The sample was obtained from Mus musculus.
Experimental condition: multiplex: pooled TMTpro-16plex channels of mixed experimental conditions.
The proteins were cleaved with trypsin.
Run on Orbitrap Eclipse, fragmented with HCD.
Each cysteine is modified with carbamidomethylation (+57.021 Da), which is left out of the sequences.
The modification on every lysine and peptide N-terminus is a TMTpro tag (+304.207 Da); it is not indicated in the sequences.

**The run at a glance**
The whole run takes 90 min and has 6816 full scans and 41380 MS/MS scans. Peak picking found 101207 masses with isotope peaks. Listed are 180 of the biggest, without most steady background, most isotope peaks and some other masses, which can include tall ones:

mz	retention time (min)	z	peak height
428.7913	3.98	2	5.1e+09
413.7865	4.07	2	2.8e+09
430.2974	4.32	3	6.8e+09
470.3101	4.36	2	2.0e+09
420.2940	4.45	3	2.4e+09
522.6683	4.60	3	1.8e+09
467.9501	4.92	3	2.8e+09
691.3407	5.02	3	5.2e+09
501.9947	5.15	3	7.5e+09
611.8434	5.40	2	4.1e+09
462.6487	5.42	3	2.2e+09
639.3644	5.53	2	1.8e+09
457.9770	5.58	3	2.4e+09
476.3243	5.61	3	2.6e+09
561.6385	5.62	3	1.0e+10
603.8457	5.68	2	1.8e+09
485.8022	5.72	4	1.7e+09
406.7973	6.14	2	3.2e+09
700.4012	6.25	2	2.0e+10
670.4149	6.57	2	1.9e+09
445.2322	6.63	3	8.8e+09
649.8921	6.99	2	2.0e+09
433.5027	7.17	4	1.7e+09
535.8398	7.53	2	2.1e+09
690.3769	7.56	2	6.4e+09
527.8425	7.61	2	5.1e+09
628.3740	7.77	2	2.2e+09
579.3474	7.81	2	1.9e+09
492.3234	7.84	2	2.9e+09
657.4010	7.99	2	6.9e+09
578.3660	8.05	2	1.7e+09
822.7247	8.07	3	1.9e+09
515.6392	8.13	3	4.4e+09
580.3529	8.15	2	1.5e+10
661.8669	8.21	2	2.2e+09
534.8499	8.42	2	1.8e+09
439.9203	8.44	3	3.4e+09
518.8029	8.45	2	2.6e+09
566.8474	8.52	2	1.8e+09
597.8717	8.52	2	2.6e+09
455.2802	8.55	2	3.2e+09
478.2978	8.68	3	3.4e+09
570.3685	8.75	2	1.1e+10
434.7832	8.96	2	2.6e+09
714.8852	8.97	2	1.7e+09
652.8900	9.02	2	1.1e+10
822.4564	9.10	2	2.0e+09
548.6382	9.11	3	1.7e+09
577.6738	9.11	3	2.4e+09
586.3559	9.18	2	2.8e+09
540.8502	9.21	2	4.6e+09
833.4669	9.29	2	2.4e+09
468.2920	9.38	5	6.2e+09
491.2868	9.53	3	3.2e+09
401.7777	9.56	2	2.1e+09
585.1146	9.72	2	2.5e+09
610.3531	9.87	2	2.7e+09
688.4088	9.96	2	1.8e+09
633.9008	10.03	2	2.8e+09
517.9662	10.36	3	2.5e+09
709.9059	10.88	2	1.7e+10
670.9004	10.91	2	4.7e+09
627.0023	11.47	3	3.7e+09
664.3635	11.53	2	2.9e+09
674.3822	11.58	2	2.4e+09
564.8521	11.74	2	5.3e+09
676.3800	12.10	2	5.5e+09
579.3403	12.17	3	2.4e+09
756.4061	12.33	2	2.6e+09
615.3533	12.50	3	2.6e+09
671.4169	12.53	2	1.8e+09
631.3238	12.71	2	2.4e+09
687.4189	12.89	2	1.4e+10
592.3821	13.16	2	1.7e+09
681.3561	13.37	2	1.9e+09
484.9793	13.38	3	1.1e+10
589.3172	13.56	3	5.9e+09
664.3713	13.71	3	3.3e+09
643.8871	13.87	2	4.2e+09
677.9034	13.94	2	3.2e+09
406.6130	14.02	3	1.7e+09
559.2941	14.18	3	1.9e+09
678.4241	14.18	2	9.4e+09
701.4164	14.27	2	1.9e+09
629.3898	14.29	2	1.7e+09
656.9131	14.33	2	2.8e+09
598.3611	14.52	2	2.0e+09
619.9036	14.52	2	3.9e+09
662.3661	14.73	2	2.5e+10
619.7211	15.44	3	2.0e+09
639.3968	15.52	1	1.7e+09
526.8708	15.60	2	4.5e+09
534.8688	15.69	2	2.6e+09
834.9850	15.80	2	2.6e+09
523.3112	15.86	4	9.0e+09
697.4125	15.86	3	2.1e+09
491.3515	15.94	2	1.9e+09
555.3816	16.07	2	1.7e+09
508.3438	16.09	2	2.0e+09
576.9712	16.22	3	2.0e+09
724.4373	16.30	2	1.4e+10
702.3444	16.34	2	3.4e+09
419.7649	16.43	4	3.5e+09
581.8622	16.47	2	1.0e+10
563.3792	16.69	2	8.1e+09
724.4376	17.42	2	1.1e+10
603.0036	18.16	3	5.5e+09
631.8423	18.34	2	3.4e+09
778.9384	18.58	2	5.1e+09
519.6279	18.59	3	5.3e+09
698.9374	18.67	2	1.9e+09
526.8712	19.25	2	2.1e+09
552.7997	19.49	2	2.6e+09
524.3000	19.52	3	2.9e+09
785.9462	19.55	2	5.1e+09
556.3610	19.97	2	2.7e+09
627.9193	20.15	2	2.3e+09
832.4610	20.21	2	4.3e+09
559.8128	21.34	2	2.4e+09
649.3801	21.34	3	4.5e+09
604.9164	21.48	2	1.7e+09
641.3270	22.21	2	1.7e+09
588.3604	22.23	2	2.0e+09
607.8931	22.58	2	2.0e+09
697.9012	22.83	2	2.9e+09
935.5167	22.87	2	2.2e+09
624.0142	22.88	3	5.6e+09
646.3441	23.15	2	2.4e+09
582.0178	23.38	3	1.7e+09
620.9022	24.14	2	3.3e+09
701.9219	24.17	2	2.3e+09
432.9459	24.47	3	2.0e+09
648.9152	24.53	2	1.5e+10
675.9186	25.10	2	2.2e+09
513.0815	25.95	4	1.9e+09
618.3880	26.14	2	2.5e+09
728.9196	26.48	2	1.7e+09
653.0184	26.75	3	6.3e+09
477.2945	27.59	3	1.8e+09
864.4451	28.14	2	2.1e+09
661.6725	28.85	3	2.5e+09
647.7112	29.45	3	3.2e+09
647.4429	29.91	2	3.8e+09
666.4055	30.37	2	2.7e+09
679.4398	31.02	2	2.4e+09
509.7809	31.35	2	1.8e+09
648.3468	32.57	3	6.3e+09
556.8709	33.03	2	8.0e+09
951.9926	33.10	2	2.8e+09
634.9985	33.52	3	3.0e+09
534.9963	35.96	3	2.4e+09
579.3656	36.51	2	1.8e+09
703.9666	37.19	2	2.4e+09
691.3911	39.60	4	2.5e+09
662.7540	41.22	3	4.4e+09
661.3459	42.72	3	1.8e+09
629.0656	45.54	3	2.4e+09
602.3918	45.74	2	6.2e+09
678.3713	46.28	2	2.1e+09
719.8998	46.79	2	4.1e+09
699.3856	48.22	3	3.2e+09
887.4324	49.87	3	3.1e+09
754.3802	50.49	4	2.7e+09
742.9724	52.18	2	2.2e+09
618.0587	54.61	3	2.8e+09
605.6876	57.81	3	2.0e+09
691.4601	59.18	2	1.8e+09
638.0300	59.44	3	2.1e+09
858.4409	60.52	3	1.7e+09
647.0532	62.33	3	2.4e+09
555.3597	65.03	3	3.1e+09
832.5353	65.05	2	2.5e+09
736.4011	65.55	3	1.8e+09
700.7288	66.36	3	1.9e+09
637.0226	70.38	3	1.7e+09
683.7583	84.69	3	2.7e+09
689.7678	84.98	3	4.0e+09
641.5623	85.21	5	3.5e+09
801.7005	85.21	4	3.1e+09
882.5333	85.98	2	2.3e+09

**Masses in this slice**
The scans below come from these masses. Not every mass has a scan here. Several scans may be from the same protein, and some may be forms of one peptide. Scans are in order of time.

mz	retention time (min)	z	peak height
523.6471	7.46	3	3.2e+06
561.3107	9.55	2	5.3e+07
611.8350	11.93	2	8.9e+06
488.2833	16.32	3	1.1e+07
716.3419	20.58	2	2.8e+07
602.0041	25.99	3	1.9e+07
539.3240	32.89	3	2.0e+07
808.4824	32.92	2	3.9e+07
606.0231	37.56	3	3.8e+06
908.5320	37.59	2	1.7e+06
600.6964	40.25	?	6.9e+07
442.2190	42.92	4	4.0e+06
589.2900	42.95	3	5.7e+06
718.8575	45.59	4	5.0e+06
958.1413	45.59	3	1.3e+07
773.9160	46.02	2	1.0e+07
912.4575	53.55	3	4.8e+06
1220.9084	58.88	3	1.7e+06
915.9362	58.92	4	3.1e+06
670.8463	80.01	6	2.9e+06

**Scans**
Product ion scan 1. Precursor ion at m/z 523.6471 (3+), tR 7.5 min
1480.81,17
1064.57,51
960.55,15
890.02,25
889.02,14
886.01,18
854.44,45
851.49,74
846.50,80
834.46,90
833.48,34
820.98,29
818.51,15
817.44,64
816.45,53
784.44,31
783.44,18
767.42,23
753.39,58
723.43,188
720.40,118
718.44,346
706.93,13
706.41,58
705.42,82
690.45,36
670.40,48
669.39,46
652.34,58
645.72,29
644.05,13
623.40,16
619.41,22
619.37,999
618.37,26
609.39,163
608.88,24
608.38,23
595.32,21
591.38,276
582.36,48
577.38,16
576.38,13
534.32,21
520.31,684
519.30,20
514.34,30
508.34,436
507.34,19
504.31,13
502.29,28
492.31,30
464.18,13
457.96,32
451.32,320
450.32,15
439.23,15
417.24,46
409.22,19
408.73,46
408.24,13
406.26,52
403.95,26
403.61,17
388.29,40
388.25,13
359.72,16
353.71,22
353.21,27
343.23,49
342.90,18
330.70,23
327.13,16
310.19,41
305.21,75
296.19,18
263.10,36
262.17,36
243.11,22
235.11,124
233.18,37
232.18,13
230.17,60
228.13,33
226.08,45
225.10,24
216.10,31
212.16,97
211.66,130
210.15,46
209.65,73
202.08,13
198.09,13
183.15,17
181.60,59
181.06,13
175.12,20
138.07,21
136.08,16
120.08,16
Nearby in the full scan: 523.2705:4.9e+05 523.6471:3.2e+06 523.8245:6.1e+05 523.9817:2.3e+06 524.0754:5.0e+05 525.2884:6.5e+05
Plausible peptides:
  TNVVQNTGK [0.99]
Ion assignments: 451.32 -> y1 | 508.34 -> y2 | 609.39 -> y3 | 723.43 -> y4 | 851.49 -> y5 | 406.26 -> b1 | 520.31 -> b2 | 619.37 -> b3 | 718.44 -> b4 | 846.50 -> b5 | 960.55 -> b6 | 296.19 -> y3-H2O(2+) | 705.42 -> y4-H2O | 706.41 -> y4-NH3 | 353.21 -> y4-H2O(2+) | 353.71 -> y4-NH3(2+) | 833.48 -> y5-H2O | 834.46 -> y5-NH3 | 417.24 -> y5-H2O(2+) | 502.29 -> b2-H2O | 492.31 -> a2 | 591.38 -> a3 | 690.45 -> a4 | 818.51 -> a5 | 198.09 -> internal NT-H2O | 216.10 -> internal NT | 228.13 -> internal VQ | 243.11 -> internal QN | 305.21 -> tag ion

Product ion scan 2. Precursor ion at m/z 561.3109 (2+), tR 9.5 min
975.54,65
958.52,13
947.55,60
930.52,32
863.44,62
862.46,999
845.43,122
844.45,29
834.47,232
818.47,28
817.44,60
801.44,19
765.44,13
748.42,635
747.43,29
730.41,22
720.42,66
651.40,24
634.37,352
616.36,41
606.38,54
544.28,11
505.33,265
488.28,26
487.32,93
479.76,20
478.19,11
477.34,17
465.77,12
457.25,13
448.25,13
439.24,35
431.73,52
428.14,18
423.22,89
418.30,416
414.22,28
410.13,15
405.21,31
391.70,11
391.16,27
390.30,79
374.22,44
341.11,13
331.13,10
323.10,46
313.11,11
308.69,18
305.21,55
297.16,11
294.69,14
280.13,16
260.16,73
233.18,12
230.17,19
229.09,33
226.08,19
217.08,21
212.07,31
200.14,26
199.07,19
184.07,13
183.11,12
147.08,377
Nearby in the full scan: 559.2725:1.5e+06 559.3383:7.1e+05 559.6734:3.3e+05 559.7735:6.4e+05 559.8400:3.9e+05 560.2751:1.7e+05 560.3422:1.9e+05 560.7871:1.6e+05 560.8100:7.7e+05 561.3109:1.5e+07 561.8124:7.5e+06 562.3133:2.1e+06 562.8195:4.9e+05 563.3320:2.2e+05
Plausible peptides:
  LSENNIQ [0.99]
Ion assignments: 147.08 -> y1 | 260.16 -> y2 | 418.30 -> b1 | 505.33 -> b2 | 634.37 -> b3 | 748.42 -> b4 | 862.46 -> b5 | 975.54 -> b6 | 487.32 -> b2-H2O | 616.36 -> b3-H2O | 730.41 -> b4-H2O | 844.45 -> b5-H2O | 845.43 -> b5-NH3 | 958.52 -> b6-NH3 | 390.30 -> a1 | 477.34 -> a2 | 606.38 -> a3 | 720.42 -> a4 | 834.47 -> a5 | 947.55 -> a6 | 199.07 -> internal SE-H2O | 217.08 -> internal SE | 229.09 -> internal NN | 313.11 -> internal SEN-H2O | 331.13 -> internal SEN | 305.21 -> tag ion

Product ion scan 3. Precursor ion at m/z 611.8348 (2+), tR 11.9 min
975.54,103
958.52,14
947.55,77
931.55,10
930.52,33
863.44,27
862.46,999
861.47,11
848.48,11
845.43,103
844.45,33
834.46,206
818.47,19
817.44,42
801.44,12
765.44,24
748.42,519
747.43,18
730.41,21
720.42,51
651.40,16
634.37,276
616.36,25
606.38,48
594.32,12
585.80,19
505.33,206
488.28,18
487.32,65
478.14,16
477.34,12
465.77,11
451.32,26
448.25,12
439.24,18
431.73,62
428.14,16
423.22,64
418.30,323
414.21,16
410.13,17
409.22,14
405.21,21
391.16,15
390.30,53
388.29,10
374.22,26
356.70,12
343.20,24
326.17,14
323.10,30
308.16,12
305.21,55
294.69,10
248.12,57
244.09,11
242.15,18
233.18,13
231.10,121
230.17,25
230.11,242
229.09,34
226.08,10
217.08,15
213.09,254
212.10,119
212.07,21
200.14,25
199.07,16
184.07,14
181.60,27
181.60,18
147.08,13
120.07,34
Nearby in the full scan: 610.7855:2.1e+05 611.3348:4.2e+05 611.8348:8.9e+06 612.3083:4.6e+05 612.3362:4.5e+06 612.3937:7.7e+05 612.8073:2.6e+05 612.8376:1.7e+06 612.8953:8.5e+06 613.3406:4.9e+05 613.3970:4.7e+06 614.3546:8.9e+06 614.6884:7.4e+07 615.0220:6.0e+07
Relative to scan 2, this peptide measures about 101.05 Da heavier. Recurring here: that scan's b1, b2, b3, b4, b5 and b6. Shifted by that mass: scan 2's y1 to 248.12 (y2 here).
Plausible peptides:
  LSENNIQT [0.99]
Ion assignments: 120.07 -> y1 | 248.12 -> y2 | 418.30 -> b1 | 505.33 -> b2 | 634.37 -> b3 | 748.42 -> b4 | 862.46 -> b5 | 975.54 -> b6 | 230.11 -> y2-H2O | 231.10 -> y2-NH3 | 343.20 -> y3-H2O | 487.32 -> b2-H2O | 616.36 -> b3-H2O | 730.41 -> b4-H2O | 844.45 -> b5-H2O | 845.43 -> b5-NH3 | 958.52 -> b6-NH3 | 390.30 -> a1 | 477.34 -> a2 | 606.38 -> a3 | 720.42 -> a4 | 834.46 -> a5 | 947.55 -> a6 | 199.07 -> internal SE-H2O | 217.08 -> internal SE | 226.08 -> internal EN-H2O | 229.09 -> internal NN | 242.15 -> internal IQ | 244.09 -> internal EN | 305.21 -> tag ion

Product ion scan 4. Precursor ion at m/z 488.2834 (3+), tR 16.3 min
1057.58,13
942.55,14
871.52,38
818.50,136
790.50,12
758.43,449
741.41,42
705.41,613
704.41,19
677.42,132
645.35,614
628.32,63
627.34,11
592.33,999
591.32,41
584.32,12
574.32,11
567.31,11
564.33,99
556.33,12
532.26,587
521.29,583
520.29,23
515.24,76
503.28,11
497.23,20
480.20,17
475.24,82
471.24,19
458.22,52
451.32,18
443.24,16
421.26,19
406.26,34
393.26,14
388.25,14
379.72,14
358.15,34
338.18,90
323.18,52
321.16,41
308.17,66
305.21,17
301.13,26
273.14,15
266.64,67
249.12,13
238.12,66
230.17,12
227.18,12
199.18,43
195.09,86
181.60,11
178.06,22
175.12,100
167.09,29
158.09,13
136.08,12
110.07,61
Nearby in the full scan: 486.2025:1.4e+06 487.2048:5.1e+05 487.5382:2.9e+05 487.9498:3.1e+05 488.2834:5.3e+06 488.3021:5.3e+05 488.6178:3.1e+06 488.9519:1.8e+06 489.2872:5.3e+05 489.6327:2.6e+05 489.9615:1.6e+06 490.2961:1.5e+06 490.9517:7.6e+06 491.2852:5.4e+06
Plausible peptides:
  TDAILLGHYR [0.99]
Ion assignments: 175.12 -> y1 | 338.18 -> y2 | 475.24 -> y3 | 238.12 -> y3(2+) | 532.26 -> y4 | 266.64 -> y4(2+) | 645.35 -> y5 | 323.18 -> y5(2+) | 758.43 -> y6 | 379.72 -> y6(2+) | 871.52 -> y7 | 942.55 -> y8 | 1057.58 -> y9 | 406.26 -> b1 | 521.29 -> b2 | 592.33 -> b3 | 705.41 -> b4 | 818.50 -> b5 | 158.09 -> y1-NH3 | 321.16 -> y2-NH3 | 458.22 -> y3-NH3 | 515.24 -> y4-NH3 | 628.32 -> y5-NH3 | 741.41 -> y6-NH3 | 520.29 -> y9-H2O(2+) | 503.28 -> b2-H2O | 574.32 -> b3-H2O | 564.33 -> a3 | 677.42 -> a4 | 790.50 -> a5 | 167.09 -> internal GH-CO | 195.09 -> internal GH | 199.18 -> internal IL-CO | 227.18 -> internal IL | 273.14 -> internal HY-CO | 301.13 -> internal HY | 308.17 -> internal LGH | 358.15 -> internal GHY | 421.26 -> internal LLGH | 471.24 -> internal LGHY | 110.07 -> H immonium | 136.08 -> Y immonium | 305.21 -> tag ion

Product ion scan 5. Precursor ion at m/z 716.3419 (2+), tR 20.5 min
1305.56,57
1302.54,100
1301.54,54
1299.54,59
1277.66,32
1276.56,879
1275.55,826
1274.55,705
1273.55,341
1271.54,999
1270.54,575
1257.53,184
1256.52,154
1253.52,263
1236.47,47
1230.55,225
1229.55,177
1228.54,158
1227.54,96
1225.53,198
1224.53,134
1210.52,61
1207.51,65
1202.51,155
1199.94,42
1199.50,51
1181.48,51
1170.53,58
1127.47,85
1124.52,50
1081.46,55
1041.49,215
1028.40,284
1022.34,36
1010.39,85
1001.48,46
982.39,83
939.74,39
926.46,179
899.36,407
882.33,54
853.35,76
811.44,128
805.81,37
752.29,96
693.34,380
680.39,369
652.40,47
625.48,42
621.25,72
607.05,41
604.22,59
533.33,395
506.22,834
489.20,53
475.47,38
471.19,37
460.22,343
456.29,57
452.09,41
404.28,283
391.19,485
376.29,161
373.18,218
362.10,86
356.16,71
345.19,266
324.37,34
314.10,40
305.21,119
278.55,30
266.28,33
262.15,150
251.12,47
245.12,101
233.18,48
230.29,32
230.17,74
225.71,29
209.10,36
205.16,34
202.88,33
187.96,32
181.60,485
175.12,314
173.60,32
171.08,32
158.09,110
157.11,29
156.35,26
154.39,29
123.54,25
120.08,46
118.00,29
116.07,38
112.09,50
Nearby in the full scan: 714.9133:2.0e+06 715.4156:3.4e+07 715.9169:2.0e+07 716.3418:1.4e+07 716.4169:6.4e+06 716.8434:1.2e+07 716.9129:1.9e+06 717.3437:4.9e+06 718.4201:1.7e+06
Plausible peptides:
  VEFMDDT(+27.99)SR [0.90]
Ion assignments: 175.12 -> y1 | 262.15 -> y2 | 391.19 -> y3 | 506.22 -> y4 | 621.25 -> y5 | 752.29 -> y6 | 899.36 -> y7 | 1028.40 -> y8 | 404.28 -> b1 | 533.33 -> b2 | 680.39 -> b3 | 811.44 -> b4 | 926.46 -> b5 | 1041.49 -> b6 | 1170.53 -> b7 | 157.11 -> y1-H2O | 158.09 -> y1-NH3 | 245.12 -> y2-NH3 | 373.18 -> y3-H2O | 489.20 -> y4-NH3 | 604.22 -> y5-NH3 | 882.33 -> y7-NH3 | 1010.39 -> y8-H2O | 376.29 -> a1 | 652.40 -> a3 | 362.10 -> internal MDD | 112.09 -> R-NH3 immonium | 120.08 -> F immonium | 305.21 -> tag ion

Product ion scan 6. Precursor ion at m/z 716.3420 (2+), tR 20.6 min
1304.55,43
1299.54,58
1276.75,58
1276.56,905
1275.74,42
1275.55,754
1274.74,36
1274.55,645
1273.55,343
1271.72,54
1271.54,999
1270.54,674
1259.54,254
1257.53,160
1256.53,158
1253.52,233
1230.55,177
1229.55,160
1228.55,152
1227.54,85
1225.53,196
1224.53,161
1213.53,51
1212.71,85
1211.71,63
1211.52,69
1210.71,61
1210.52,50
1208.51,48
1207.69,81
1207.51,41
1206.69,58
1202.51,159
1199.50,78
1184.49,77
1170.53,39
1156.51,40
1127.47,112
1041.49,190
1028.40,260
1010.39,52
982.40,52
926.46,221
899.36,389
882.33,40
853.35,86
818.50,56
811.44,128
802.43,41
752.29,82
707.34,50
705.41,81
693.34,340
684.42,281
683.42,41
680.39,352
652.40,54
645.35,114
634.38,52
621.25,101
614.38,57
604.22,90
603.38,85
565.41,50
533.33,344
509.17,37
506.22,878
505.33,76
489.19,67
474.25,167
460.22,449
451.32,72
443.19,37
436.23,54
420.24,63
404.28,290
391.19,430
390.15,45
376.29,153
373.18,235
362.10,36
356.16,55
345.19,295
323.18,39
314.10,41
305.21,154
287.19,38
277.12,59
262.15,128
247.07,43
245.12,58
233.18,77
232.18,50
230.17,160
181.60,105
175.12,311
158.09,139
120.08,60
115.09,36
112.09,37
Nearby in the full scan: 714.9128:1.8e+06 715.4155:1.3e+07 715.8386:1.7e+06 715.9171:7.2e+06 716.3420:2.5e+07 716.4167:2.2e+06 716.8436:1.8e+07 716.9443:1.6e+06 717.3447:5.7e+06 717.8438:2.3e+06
The same precursor as scan 5 and at about the same time. Shared peaks include that scan's y1, y2, y3, y4, y5, y6, y7 and y8.
Plausible peptides:
  VEFMDDT(+27.99)SR [0.90]
Ion assignments: 175.12 -> y1 | 262.15 -> y2 | 391.19 -> y3 | 506.22 -> y4 | 621.25 -> y5 | 752.29 -> y6 | 899.36 -> y7 | 1028.40 -> y8 | 404.28 -> b1 | 533.33 -> b2 | 680.39 -> b3 | 811.44 -> b4 | 926.46 -> b5 | 1041.49 -> b6 | 1170.53 -> b7 | 158.09 -> y1-NH3 | 245.12 -> y2-NH3 | 373.18 -> y3-H2O | 489.19 -> y4-NH3 | 604.22 -> y5-NH3 | 882.33 -> y7-NH3 | 1010.39 -> y8-H2O | 376.29 -> a1 | 505.33 -> a2 | 652.40 -> a3 | 707.34 -> precursor-H2O(2+) | 362.10 -> internal MDD | 509.17 -> internal FMDD | 112.09 -> R-NH3 immonium | 120.08 -> F immonium | 305.21 -> tag ion

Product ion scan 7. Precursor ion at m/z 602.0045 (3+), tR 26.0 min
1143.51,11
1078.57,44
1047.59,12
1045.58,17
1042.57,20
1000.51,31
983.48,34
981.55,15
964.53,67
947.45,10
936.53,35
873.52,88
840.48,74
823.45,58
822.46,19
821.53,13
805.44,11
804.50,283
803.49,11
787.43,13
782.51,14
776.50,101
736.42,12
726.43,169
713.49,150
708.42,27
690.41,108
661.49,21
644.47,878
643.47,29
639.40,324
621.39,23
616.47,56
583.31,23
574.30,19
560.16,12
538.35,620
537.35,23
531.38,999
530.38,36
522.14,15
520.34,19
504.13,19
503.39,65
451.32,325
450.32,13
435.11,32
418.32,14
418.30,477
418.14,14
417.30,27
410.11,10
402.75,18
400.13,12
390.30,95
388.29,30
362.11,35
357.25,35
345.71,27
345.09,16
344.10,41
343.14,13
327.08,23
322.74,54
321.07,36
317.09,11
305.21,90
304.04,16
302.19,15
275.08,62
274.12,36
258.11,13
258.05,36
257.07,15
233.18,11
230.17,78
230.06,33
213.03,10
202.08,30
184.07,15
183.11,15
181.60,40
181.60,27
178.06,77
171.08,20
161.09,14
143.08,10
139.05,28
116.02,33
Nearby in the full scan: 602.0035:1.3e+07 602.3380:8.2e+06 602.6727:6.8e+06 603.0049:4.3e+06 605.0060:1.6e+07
Plausible peptides:
  LILCCNSTSK [0.99]
Ion assignments: 451.32 -> y1 | 538.35 -> y2 | 639.40 -> y3 | 726.43 -> y4 | 840.48 -> y5 | 1000.51 -> y6 | 418.30 -> b1 | 531.38 -> b2 | 644.47 -> b3 | 804.50 -> b4 | 964.53 -> b5 | 1078.57 -> b6 | 520.34 -> y2-H2O | 621.39 -> y3-H2O | 708.42 -> y4-H2O | 822.46 -> y5-H2O | 823.45 -> y5-NH3 | 983.48 -> y6-NH3 | 1143.51 -> y7-NH3 | 390.30 -> a1 | 503.39 -> a2 | 616.47 -> a3 | 776.50 -> a4 | 936.53 -> a5 | 184.07 -> internal NS-H2O | 202.08 -> internal NS | 274.12 -> internal LC | 275.08 -> internal CN | 321.07 -> internal CC | 344.10 -> internal CNS-H2O | 362.11 -> internal CNS | 435.11 -> internal CCN | 522.14 -> internal CCNS | 305.21 -> tag ion

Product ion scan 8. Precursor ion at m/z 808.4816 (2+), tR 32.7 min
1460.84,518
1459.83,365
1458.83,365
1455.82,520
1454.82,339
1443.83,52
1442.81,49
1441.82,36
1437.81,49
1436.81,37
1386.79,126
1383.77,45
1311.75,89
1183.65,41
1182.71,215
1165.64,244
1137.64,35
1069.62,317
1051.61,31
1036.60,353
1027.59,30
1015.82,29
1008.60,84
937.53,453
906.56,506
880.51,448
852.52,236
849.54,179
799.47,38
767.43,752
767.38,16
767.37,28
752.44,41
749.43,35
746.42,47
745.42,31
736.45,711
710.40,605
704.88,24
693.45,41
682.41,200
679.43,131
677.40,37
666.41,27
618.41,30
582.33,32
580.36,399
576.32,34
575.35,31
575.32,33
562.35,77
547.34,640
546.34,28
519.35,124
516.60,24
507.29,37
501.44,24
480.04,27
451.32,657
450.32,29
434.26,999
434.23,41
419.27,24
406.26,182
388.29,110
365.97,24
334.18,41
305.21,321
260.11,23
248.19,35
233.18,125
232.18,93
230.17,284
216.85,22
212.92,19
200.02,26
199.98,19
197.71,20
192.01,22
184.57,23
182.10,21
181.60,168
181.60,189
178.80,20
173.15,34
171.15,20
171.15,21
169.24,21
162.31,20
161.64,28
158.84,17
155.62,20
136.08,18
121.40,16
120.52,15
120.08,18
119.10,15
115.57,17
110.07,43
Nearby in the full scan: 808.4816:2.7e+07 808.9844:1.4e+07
Plausible peptides:
  ELYGIGVEK [0.99]
Ion assignments: 451.32 -> y1 | 580.36 -> y2 | 679.43 -> y3 | 736.45 -> y4 | 849.54 -> y5 | 906.56 -> y6 | 1069.62 -> y7 | 1182.71 -> y8 | 434.26 -> b1 | 547.34 -> b2 | 710.40 -> b3 | 767.43 -> b4 | 880.51 -> b5 | 937.53 -> b6 | 1036.60 -> b7 | 1165.64 -> b8 | 562.35 -> y2-H2O | 1051.61 -> y7-H2O | 406.26 -> a1 | 519.35 -> a2 | 682.41 -> a3 | 852.52 -> a5 | 1008.60 -> a7 | 1137.64 -> a8 | 799.47 -> precursor-H2O(2+) | 334.18 -> internal LYG | 136.08 -> Y immonium | 305.21 -> tag ion

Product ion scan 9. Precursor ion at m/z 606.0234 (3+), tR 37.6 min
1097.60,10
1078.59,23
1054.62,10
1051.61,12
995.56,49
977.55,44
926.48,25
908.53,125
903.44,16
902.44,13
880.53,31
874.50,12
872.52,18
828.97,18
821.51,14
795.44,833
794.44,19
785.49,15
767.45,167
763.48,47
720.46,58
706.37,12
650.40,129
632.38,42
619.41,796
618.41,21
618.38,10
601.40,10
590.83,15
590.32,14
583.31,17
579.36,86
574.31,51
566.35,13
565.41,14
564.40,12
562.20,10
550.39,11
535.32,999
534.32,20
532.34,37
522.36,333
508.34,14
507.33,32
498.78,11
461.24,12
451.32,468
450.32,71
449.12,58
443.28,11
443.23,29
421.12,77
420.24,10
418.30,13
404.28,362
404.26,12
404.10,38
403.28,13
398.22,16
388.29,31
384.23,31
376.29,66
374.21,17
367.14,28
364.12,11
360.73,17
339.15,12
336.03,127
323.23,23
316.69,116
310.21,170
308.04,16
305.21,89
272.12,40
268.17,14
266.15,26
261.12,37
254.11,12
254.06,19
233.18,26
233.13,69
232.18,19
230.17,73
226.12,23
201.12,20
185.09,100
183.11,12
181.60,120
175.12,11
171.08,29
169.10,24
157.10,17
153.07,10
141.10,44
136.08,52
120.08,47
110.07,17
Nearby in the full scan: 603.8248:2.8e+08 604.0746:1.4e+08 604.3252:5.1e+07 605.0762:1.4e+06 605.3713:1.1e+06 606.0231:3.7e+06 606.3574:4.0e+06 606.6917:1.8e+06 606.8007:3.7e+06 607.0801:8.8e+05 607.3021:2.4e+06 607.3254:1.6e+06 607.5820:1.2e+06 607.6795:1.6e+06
Plausible peptides:
  VMPYISTTPAK [0.99]
Ion assignments: 451.32 -> y1 | 522.36 -> y2 | 619.41 -> y3 | 310.21 -> y3(2+) | 720.46 -> y4 | 360.73 -> y4(2+) | 821.51 -> y5 | 404.28 -> b1 | 535.32 -> b2 | 632.38 -> b3 | 795.44 -> b4 | 908.53 -> b5 | 995.56 -> b6 | 601.40 -> y3-H2O | 977.55 -> b6-H2O | 1078.59 -> b7-H2O | 376.29 -> a1 | 507.33 -> a2 | 767.45 -> a4 | 880.53 -> a5 | 141.10 -> internal PA-CO | 169.10 -> internal PA | 183.11 -> internal IS-H2O | 201.12 -> internal IS | 233.13 -> internal PY-CO | 261.12 -> internal PY | 374.21 -> internal PYI | 461.24 -> internal PYIS | 136.08 -> Y immonium | 305.21 -> tag ion

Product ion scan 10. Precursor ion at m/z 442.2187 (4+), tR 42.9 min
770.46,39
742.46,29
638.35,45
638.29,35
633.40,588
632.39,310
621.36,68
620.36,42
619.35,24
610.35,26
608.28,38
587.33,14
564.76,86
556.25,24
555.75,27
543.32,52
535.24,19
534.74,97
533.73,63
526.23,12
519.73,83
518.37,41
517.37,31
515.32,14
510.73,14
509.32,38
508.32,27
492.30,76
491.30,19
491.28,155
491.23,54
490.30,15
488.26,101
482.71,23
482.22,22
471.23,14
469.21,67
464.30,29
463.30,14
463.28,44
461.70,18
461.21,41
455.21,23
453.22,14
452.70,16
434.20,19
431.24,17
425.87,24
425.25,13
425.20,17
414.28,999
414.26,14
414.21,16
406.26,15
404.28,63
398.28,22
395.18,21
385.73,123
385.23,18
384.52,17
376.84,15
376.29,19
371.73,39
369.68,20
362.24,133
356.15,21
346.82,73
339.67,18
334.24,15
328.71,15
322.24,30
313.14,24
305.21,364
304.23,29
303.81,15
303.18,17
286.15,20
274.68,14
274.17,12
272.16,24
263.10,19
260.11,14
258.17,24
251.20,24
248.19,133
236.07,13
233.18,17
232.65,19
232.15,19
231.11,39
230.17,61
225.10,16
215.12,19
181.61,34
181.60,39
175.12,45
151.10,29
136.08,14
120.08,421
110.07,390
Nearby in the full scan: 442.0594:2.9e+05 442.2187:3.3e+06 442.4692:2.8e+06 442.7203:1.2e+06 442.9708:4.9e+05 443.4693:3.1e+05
Plausible peptides:
  GEFFNELVGQQR, carrying a calcium ion in place of two protons (+37.947 Da) at an undetermined site [0.90]
Ion assignments: 175.12 -> y1 | 303.18 -> y2 | 431.24 -> y3 | 488.26 -> y4 | 587.33 -> y5 | 434.20 -> y7(2+) | 491.23 -> y8(2+) | 564.76 -> y9(2+) | 638.29 -> y10(2+) | 362.24 -> b1 | 491.28 -> b2 | 638.35 -> b3 | 286.15 -> y2-NH3 | 414.21 -> y3-NH3 | 471.23 -> y4-NH3 | 425.20 -> y7-H2O(2+) | 482.22 -> y8-H2O(2+) | 482.71 -> y8-NH3(2+) | 555.75 -> y9-H2O(2+) | 556.25 -> y9-NH3(2+) | 334.24 -> a1 | 463.28 -> a2 | 610.35 -> a3 | 120.08 -> F immonium | 305.21 -> tag ion

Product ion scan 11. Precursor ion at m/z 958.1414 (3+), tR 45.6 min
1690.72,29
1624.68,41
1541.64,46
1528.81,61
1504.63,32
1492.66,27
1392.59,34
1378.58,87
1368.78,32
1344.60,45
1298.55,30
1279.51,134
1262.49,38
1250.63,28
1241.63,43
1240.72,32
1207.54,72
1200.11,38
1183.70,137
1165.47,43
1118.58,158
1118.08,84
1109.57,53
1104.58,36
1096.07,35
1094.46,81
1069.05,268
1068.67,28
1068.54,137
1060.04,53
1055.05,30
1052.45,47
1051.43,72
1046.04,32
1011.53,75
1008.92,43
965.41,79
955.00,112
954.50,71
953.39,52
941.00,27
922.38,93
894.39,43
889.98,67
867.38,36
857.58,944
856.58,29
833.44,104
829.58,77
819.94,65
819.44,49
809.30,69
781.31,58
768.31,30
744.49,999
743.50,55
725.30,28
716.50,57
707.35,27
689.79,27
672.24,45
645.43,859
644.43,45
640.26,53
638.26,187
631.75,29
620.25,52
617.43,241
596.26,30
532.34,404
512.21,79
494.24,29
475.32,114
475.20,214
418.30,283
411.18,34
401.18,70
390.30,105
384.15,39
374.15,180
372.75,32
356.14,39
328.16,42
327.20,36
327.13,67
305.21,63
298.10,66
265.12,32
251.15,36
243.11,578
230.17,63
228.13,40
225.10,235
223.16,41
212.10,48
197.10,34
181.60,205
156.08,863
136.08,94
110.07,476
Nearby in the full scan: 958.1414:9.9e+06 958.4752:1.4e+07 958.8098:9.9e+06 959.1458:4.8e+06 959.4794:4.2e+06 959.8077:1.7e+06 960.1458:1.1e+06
Plausible peptides:
  LGGIVLPNDGQCHLENNVYTMSH [0.99]
Ion assignments: 156.08 -> y1 | 243.11 -> y2 | 374.15 -> y3 | 475.20 -> y4 | 638.26 -> y5 | 965.41 -> y8 | 1094.46 -> y9 | 1207.54 -> y10 | 1344.60 -> y11 | 1504.63 -> y12 | 418.30 -> b1 | 475.32 -> b2 | 532.34 -> b3 | 645.43 -> b4 | 744.49 -> b5 | 857.58 -> b6 | 1068.67 -> b8 | 1183.70 -> b9 | 1240.72 -> b10 | 1368.78 -> b11 | 1528.81 -> b12 | 833.44 -> b13(2+) | 889.98 -> b14(2+) | 954.50 -> b15(2+) | 1011.53 -> b16(2+) | 1068.54 -> b17(2+) | 1118.08 -> b18(2+) | 225.10 -> y2-H2O | 356.14 -> y3-H2O | 620.25 -> y5-H2O | 1060.04 -> b17-NH3(2+) | 1109.57 -> b18-NH3(2+) | 1241.63 -> b20-NH3(2+) | 390.30 -> a1 | 617.43 -> a4 | 716.50 -> a5 | 829.58 -> a6 | 212.10 -> internal PN | 223.16 -> internal HL-CO | 228.13 -> internal GGI | 251.15 -> internal HL | 265.12 -> internal YT | 298.10 -> internal CH | 327.13 -> internal PND | 327.20 -> internal GGIV | 328.16 -> internal NNV | 384.15 -> internal PNDG | 411.18 -> internal CHL | 494.24 -> internal HLEN | 512.21 -> internal PNDGQ | 672.24 -> internal PNDGQC | 110.07 -> H immonium | 136.08 -> Y immonium | 305.21 -> tag ion | 955.00 -> b15(2+) iso1 | 1069.05 -> b17(2+) iso1 | 1118.58 -> b18(2+) iso1

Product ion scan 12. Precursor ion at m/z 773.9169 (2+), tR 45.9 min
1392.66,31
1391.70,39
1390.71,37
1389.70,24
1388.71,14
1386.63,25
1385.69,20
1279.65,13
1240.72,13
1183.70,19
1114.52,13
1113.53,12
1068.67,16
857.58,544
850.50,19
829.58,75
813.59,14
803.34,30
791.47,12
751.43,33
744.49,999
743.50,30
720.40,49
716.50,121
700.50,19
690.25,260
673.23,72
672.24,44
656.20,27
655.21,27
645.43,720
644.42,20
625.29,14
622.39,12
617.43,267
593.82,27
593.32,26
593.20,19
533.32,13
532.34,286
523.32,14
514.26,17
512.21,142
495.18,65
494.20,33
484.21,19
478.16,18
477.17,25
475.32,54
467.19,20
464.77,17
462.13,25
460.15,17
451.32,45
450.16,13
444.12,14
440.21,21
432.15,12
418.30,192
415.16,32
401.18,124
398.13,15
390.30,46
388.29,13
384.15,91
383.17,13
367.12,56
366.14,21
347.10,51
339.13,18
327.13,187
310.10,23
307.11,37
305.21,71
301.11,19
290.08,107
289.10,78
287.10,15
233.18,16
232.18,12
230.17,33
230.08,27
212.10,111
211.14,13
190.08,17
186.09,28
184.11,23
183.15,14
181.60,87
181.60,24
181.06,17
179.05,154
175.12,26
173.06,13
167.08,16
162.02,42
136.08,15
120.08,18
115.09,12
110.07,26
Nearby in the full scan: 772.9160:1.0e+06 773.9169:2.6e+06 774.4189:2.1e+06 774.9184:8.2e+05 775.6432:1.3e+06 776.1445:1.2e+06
Relative to scan 11, this peptide measures about 1325.58 Da lighter. The peaks in common include that scan's b2, b3, b4, b5, b6, b8, b9 and b10. Moved by the same mass: that scan's y12 to 179.05 (y1 here).
Plausible peptides:
  LGGIVLPNDGQC [0.99]
Ion assignments: 179.05 -> y1 | 307.11 -> y2 | 593.20 -> y5 | 690.25 -> y6 | 803.34 -> y7 | 418.30 -> b1 | 475.32 -> b2 | 532.34 -> b3 | 645.43 -> b4 | 744.49 -> b5 | 857.58 -> b6 | 1068.67 -> b8 | 1183.70 -> b9 | 1240.72 -> b10 | 289.10 -> y2-H2O | 290.08 -> y2-NH3 | 347.10 -> y3-NH3 | 462.13 -> y4-NH3 | 672.24 -> y6-H2O | 673.23 -> y6-NH3 | 390.30 -> a1 | 617.43 -> a4 | 716.50 -> a5 | 829.58 -> a6 | 173.06 -> internal DG | 183.15 -> internal LP-CO | 184.11 -> internal PN-CO | 186.09 -> internal GQ | 211.14 -> internal LP | 212.10 -> internal PN | 230.08 -> internal ND | 287.10 -> internal NDG | 301.11 -> internal DGQ | 327.13 -> internal PND | 384.15 -> internal PNDG | 415.16 -> internal NDGQ | 440.21 -> internal LPND | 512.21 -> internal PNDGQ | 305.21 -> tag ion

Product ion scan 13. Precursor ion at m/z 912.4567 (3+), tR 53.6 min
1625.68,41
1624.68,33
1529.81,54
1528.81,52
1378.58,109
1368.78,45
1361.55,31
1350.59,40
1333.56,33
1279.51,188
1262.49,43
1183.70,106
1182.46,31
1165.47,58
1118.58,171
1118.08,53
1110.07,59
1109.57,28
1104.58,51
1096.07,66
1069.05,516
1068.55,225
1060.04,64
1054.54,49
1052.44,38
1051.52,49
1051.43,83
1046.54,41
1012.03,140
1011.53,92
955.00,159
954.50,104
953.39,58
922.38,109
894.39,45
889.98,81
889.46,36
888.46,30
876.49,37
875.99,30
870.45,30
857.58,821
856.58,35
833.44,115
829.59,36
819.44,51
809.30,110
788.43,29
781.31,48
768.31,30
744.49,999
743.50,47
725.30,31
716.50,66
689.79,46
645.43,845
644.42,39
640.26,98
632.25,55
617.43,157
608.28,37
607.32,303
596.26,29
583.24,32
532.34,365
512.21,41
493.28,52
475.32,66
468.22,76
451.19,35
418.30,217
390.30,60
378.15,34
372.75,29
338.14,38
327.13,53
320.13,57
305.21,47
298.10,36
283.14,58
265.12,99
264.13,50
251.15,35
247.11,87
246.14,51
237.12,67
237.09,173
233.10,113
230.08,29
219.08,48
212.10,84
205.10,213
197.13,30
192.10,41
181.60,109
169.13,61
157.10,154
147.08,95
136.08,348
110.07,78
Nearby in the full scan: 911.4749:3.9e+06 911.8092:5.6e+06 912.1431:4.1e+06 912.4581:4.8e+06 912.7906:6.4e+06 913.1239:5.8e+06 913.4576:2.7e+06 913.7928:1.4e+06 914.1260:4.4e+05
Relative to scan 11, the neutral mass is about 137.05 Da lighter. The peaks in common include scan 11's b11, b12, b13(2+), b14(2+), b15(2+), b16(2+), b17(2+) and b18(2+). Moved by the same mass: that scan's y3 to 237.09 (y2 here), y4 to 338.14 (y3 here).
Plausible peptides:
  LGGIVLPNDGQCHLENNVYTMS [0.99]
Ion assignments: 237.09 -> y2 | 338.14 -> y3 | 418.30 -> b1 | 475.32 -> b2 | 532.34 -> b3 | 645.43 -> b4 | 744.49 -> b5 | 857.58 -> b6 | 1183.70 -> b9 | 1368.78 -> b11 | 1528.81 -> b12 | 833.44 -> b13(2+) | 889.98 -> b14(2+) | 954.50 -> b15(2+) | 1011.53 -> b16(2+) | 1068.55 -> b17(2+) | 1118.08 -> b18(2+) | 219.08 -> y2-H2O | 320.13 -> y3-H2O | 1060.04 -> b17-NH3(2+) | 1109.57 -> b18-NH3(2+) | 390.30 -> a1 | 617.43 -> a4 | 716.50 -> a5 | 829.59 -> a6 | 205.10 -> internal TM-CO | 212.10 -> internal PN | 233.10 -> internal TM | 237.12 -> internal YT-CO | 247.11 -> internal YT-H2O | 251.15 -> internal HL | 265.12 -> internal YT | 298.10 -> internal CH | 327.13 -> internal PND | 512.21 -> internal PNDGQ | 110.07 -> H immonium | 136.08 -> Y immonium | 305.21 -> tag ion | 955.00 -> b15(2+) iso1 | 1012.03 -> b16(2+) iso1 | 1069.05 -> b17(2+) iso1 | 1110.07 -> b18-NH3(2+) iso1 | 1529.81 -> b12 iso1

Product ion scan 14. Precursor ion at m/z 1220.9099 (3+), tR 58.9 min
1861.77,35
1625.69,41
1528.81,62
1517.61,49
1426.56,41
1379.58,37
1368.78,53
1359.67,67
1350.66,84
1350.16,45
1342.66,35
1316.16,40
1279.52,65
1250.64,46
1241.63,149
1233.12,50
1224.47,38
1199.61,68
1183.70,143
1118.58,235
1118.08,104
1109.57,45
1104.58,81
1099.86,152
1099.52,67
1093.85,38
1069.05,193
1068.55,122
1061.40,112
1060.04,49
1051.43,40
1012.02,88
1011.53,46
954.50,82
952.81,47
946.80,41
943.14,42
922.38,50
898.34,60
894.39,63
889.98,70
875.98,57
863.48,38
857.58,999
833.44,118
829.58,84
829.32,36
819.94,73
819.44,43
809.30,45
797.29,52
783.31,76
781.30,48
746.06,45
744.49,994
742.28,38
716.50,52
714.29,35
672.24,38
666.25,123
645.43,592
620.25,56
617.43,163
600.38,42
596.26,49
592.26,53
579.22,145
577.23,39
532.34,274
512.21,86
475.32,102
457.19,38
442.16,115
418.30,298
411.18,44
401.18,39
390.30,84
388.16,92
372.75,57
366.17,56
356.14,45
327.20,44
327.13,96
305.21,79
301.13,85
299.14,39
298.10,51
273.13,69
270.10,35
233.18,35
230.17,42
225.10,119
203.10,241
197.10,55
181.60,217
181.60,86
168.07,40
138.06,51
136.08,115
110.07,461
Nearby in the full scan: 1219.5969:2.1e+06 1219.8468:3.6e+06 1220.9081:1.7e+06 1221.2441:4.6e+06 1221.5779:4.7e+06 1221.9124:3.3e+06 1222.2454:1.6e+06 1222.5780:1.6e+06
Against scan 11, the neutral mass is about 788.31 Da heavier. The peaks in common include scan 11's b11, b12, b13(2+), b14(2+), b15(2+), b16(2+), b17(2+) and b18(2+). Moved by the same mass: scan 11's y5 to 1426.56 (y11 here).
Plausible peptides:
  LGGIVLPNDGQCHLENNVYTMSHYYDYPS [0.99]
Ion assignments: 203.10 -> y2 | 366.17 -> y3 | 1426.56 -> y11 | 418.30 -> b1 | 475.32 -> b2 | 532.34 -> b3 | 645.43 -> b4 | 744.49 -> b5 | 857.58 -> b6 | 1183.70 -> b9 | 1368.78 -> b11 | 1528.81 -> b12 | 833.44 -> b13(2+) | 889.98 -> b14(2+) | 954.50 -> b15(2+) | 1011.53 -> b16(2+) | 1068.55 -> b17(2+) | 1118.08 -> b18(2+) | 1199.61 -> b19(2+) | 1060.04 -> b17-NH3(2+) | 1109.57 -> b18-NH3(2+) | 1241.63 -> b20-NH3(2+) | 1350.16 -> b22-H2O(2+) | 1350.66 -> b22-NH3(2+) | 390.30 -> a1 | 617.43 -> a4 | 716.50 -> a5 | 829.58 -> a6 | 197.10 -> internal SH-CO | 225.10 -> internal SH | 270.10 -> internal CH-CO | 273.13 -> internal HY-CO | 298.10 -> internal CH | 301.13 -> internal HY | 327.13 -> internal PND | 327.20 -> internal GGIV | 356.14 -> internal MSH | 388.16 -> internal SHY | 411.18 -> internal CHL | 442.16 -> internal YYD | 457.19 -> internal TMSH | 512.21 -> internal PNDGQ | 579.22 -> internal HYYD | 672.24 -> internal PNDGQC | 110.07 -> H immonium | 136.08 -> Y immonium | 305.21 -> tag ion | 1012.02 -> b16(2+) iso1 | 1069.05 -> b17(2+) iso1 | 1118.58 -> b18(2+) iso1

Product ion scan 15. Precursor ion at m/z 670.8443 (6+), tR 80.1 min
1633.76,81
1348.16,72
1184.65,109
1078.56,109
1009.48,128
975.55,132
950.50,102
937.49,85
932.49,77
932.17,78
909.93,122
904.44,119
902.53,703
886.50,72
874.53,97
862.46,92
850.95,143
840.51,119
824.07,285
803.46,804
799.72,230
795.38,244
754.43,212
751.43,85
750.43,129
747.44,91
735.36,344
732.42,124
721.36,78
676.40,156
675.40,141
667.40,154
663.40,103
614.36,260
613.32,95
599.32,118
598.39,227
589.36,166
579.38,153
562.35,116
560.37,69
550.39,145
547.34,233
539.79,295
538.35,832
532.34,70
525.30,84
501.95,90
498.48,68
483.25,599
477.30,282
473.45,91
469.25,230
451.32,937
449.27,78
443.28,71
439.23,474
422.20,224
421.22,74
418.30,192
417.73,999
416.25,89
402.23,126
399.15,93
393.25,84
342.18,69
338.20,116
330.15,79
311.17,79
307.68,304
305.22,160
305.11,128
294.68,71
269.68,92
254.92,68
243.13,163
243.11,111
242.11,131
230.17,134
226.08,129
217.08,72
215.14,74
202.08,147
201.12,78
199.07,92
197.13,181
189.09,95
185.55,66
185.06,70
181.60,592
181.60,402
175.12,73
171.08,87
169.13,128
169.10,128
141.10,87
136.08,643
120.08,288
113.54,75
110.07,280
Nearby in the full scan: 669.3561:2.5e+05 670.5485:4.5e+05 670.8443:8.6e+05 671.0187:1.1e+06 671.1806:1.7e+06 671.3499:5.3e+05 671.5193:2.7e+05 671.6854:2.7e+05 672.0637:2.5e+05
Plausible peptides:
  TAHYGMLFDEYQGLSHLEALEILSNESESK [0.90]
Ion assignments: 451.32 -> y1 | 538.35 -> y2 | 269.68 -> y2(2+) | 667.40 -> y3 | 754.43 -> y4 | 599.32 -> y8(2+) | 477.30 -> b2 | 614.36 -> b3 | 307.68 -> b3(2+) | 417.73 -> b5(2+) | 483.25 -> b6(2+) | 1078.56 -> b7 | 539.79 -> b7(2+) | 613.32 -> b8(2+) | 735.36 -> b10(2+) | 1009.48 -> b15(2+) | 799.72 -> b18(3+) | 110.07 -> H immonium | 120.08 -> F immonium | 136.08 -> Y immonium | 305.22 -> tag ion

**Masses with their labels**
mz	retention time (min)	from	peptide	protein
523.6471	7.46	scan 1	TNVVQNTGK	Fam114a1
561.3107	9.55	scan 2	LSENNIQ	Itgb1
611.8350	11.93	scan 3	LSENNIQT	Itgb1
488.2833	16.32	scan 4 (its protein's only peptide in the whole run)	TDAILLGHYR	Fbxo9 (rests on one peptide)
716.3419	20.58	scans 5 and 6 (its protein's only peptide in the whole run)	VEFMDDT(+27.99)SR	Rps28 (rests on one peptide)
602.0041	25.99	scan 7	LILCCNSTSK	Rfc3
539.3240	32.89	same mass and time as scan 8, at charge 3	ELYGIGVEK	Rfc3
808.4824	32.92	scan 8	ELYGIGVEK	Rfc3
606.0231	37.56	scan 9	VMPYISTTPAK	Itgb1
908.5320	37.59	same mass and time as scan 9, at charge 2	VMPYISTTPAK	Itgb1
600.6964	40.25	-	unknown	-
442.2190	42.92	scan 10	GEFFNELVGQQR + a calcium ion in place of two protons (+37.947 Da) (site open)	Itgb1
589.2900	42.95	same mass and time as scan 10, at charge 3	GEFFNELVGQQR with a calcium ion in place of two protons (+37.947 Da); the site is not settled	Itgb1
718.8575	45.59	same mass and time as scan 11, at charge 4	LGGIVLPNDGQCHLENNVYTMSH	Itgb1
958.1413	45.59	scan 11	LGGIVLPNDGQCHLENNVYTMSH	Itgb1
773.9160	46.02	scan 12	LGGIVLPNDGQC	Itgb1
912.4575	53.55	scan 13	LGGIVLPNDGQCHLENNVYTMS	Itgb1
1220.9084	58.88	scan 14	LGGIVLPNDGQCHLENNVYTMSHYYDYPS	Itgb1
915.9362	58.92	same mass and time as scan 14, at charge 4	LGGIVLPNDGQCHLENNVYTMSHYYDYPS	Itgb1
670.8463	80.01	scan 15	TAHYGMLFDEYQGLSHLEALEILSNESESK	Fam114a1

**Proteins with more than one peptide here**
- Scans 1 and 15: 2 peptides of Protein Noxp20 (Fam114a1, Q9D281). These scans cover residues 214-222 and 287-316 of its 569 residues.
- Scans 2, 3, 9, 10, 11, 12, 13 and 14: 8 peptides of Integrin beta-1 (Itgb1, P09055). These scans cover residues 192-202, 229-240, 290-318 and 326-333 of its 798 residues.
- Scans 7 and 8: 2 peptides of Replication factor C subunit 3 (Rfc3, Q8R323). These scans cover residues 58-66 and 161-170 of its 356 residues.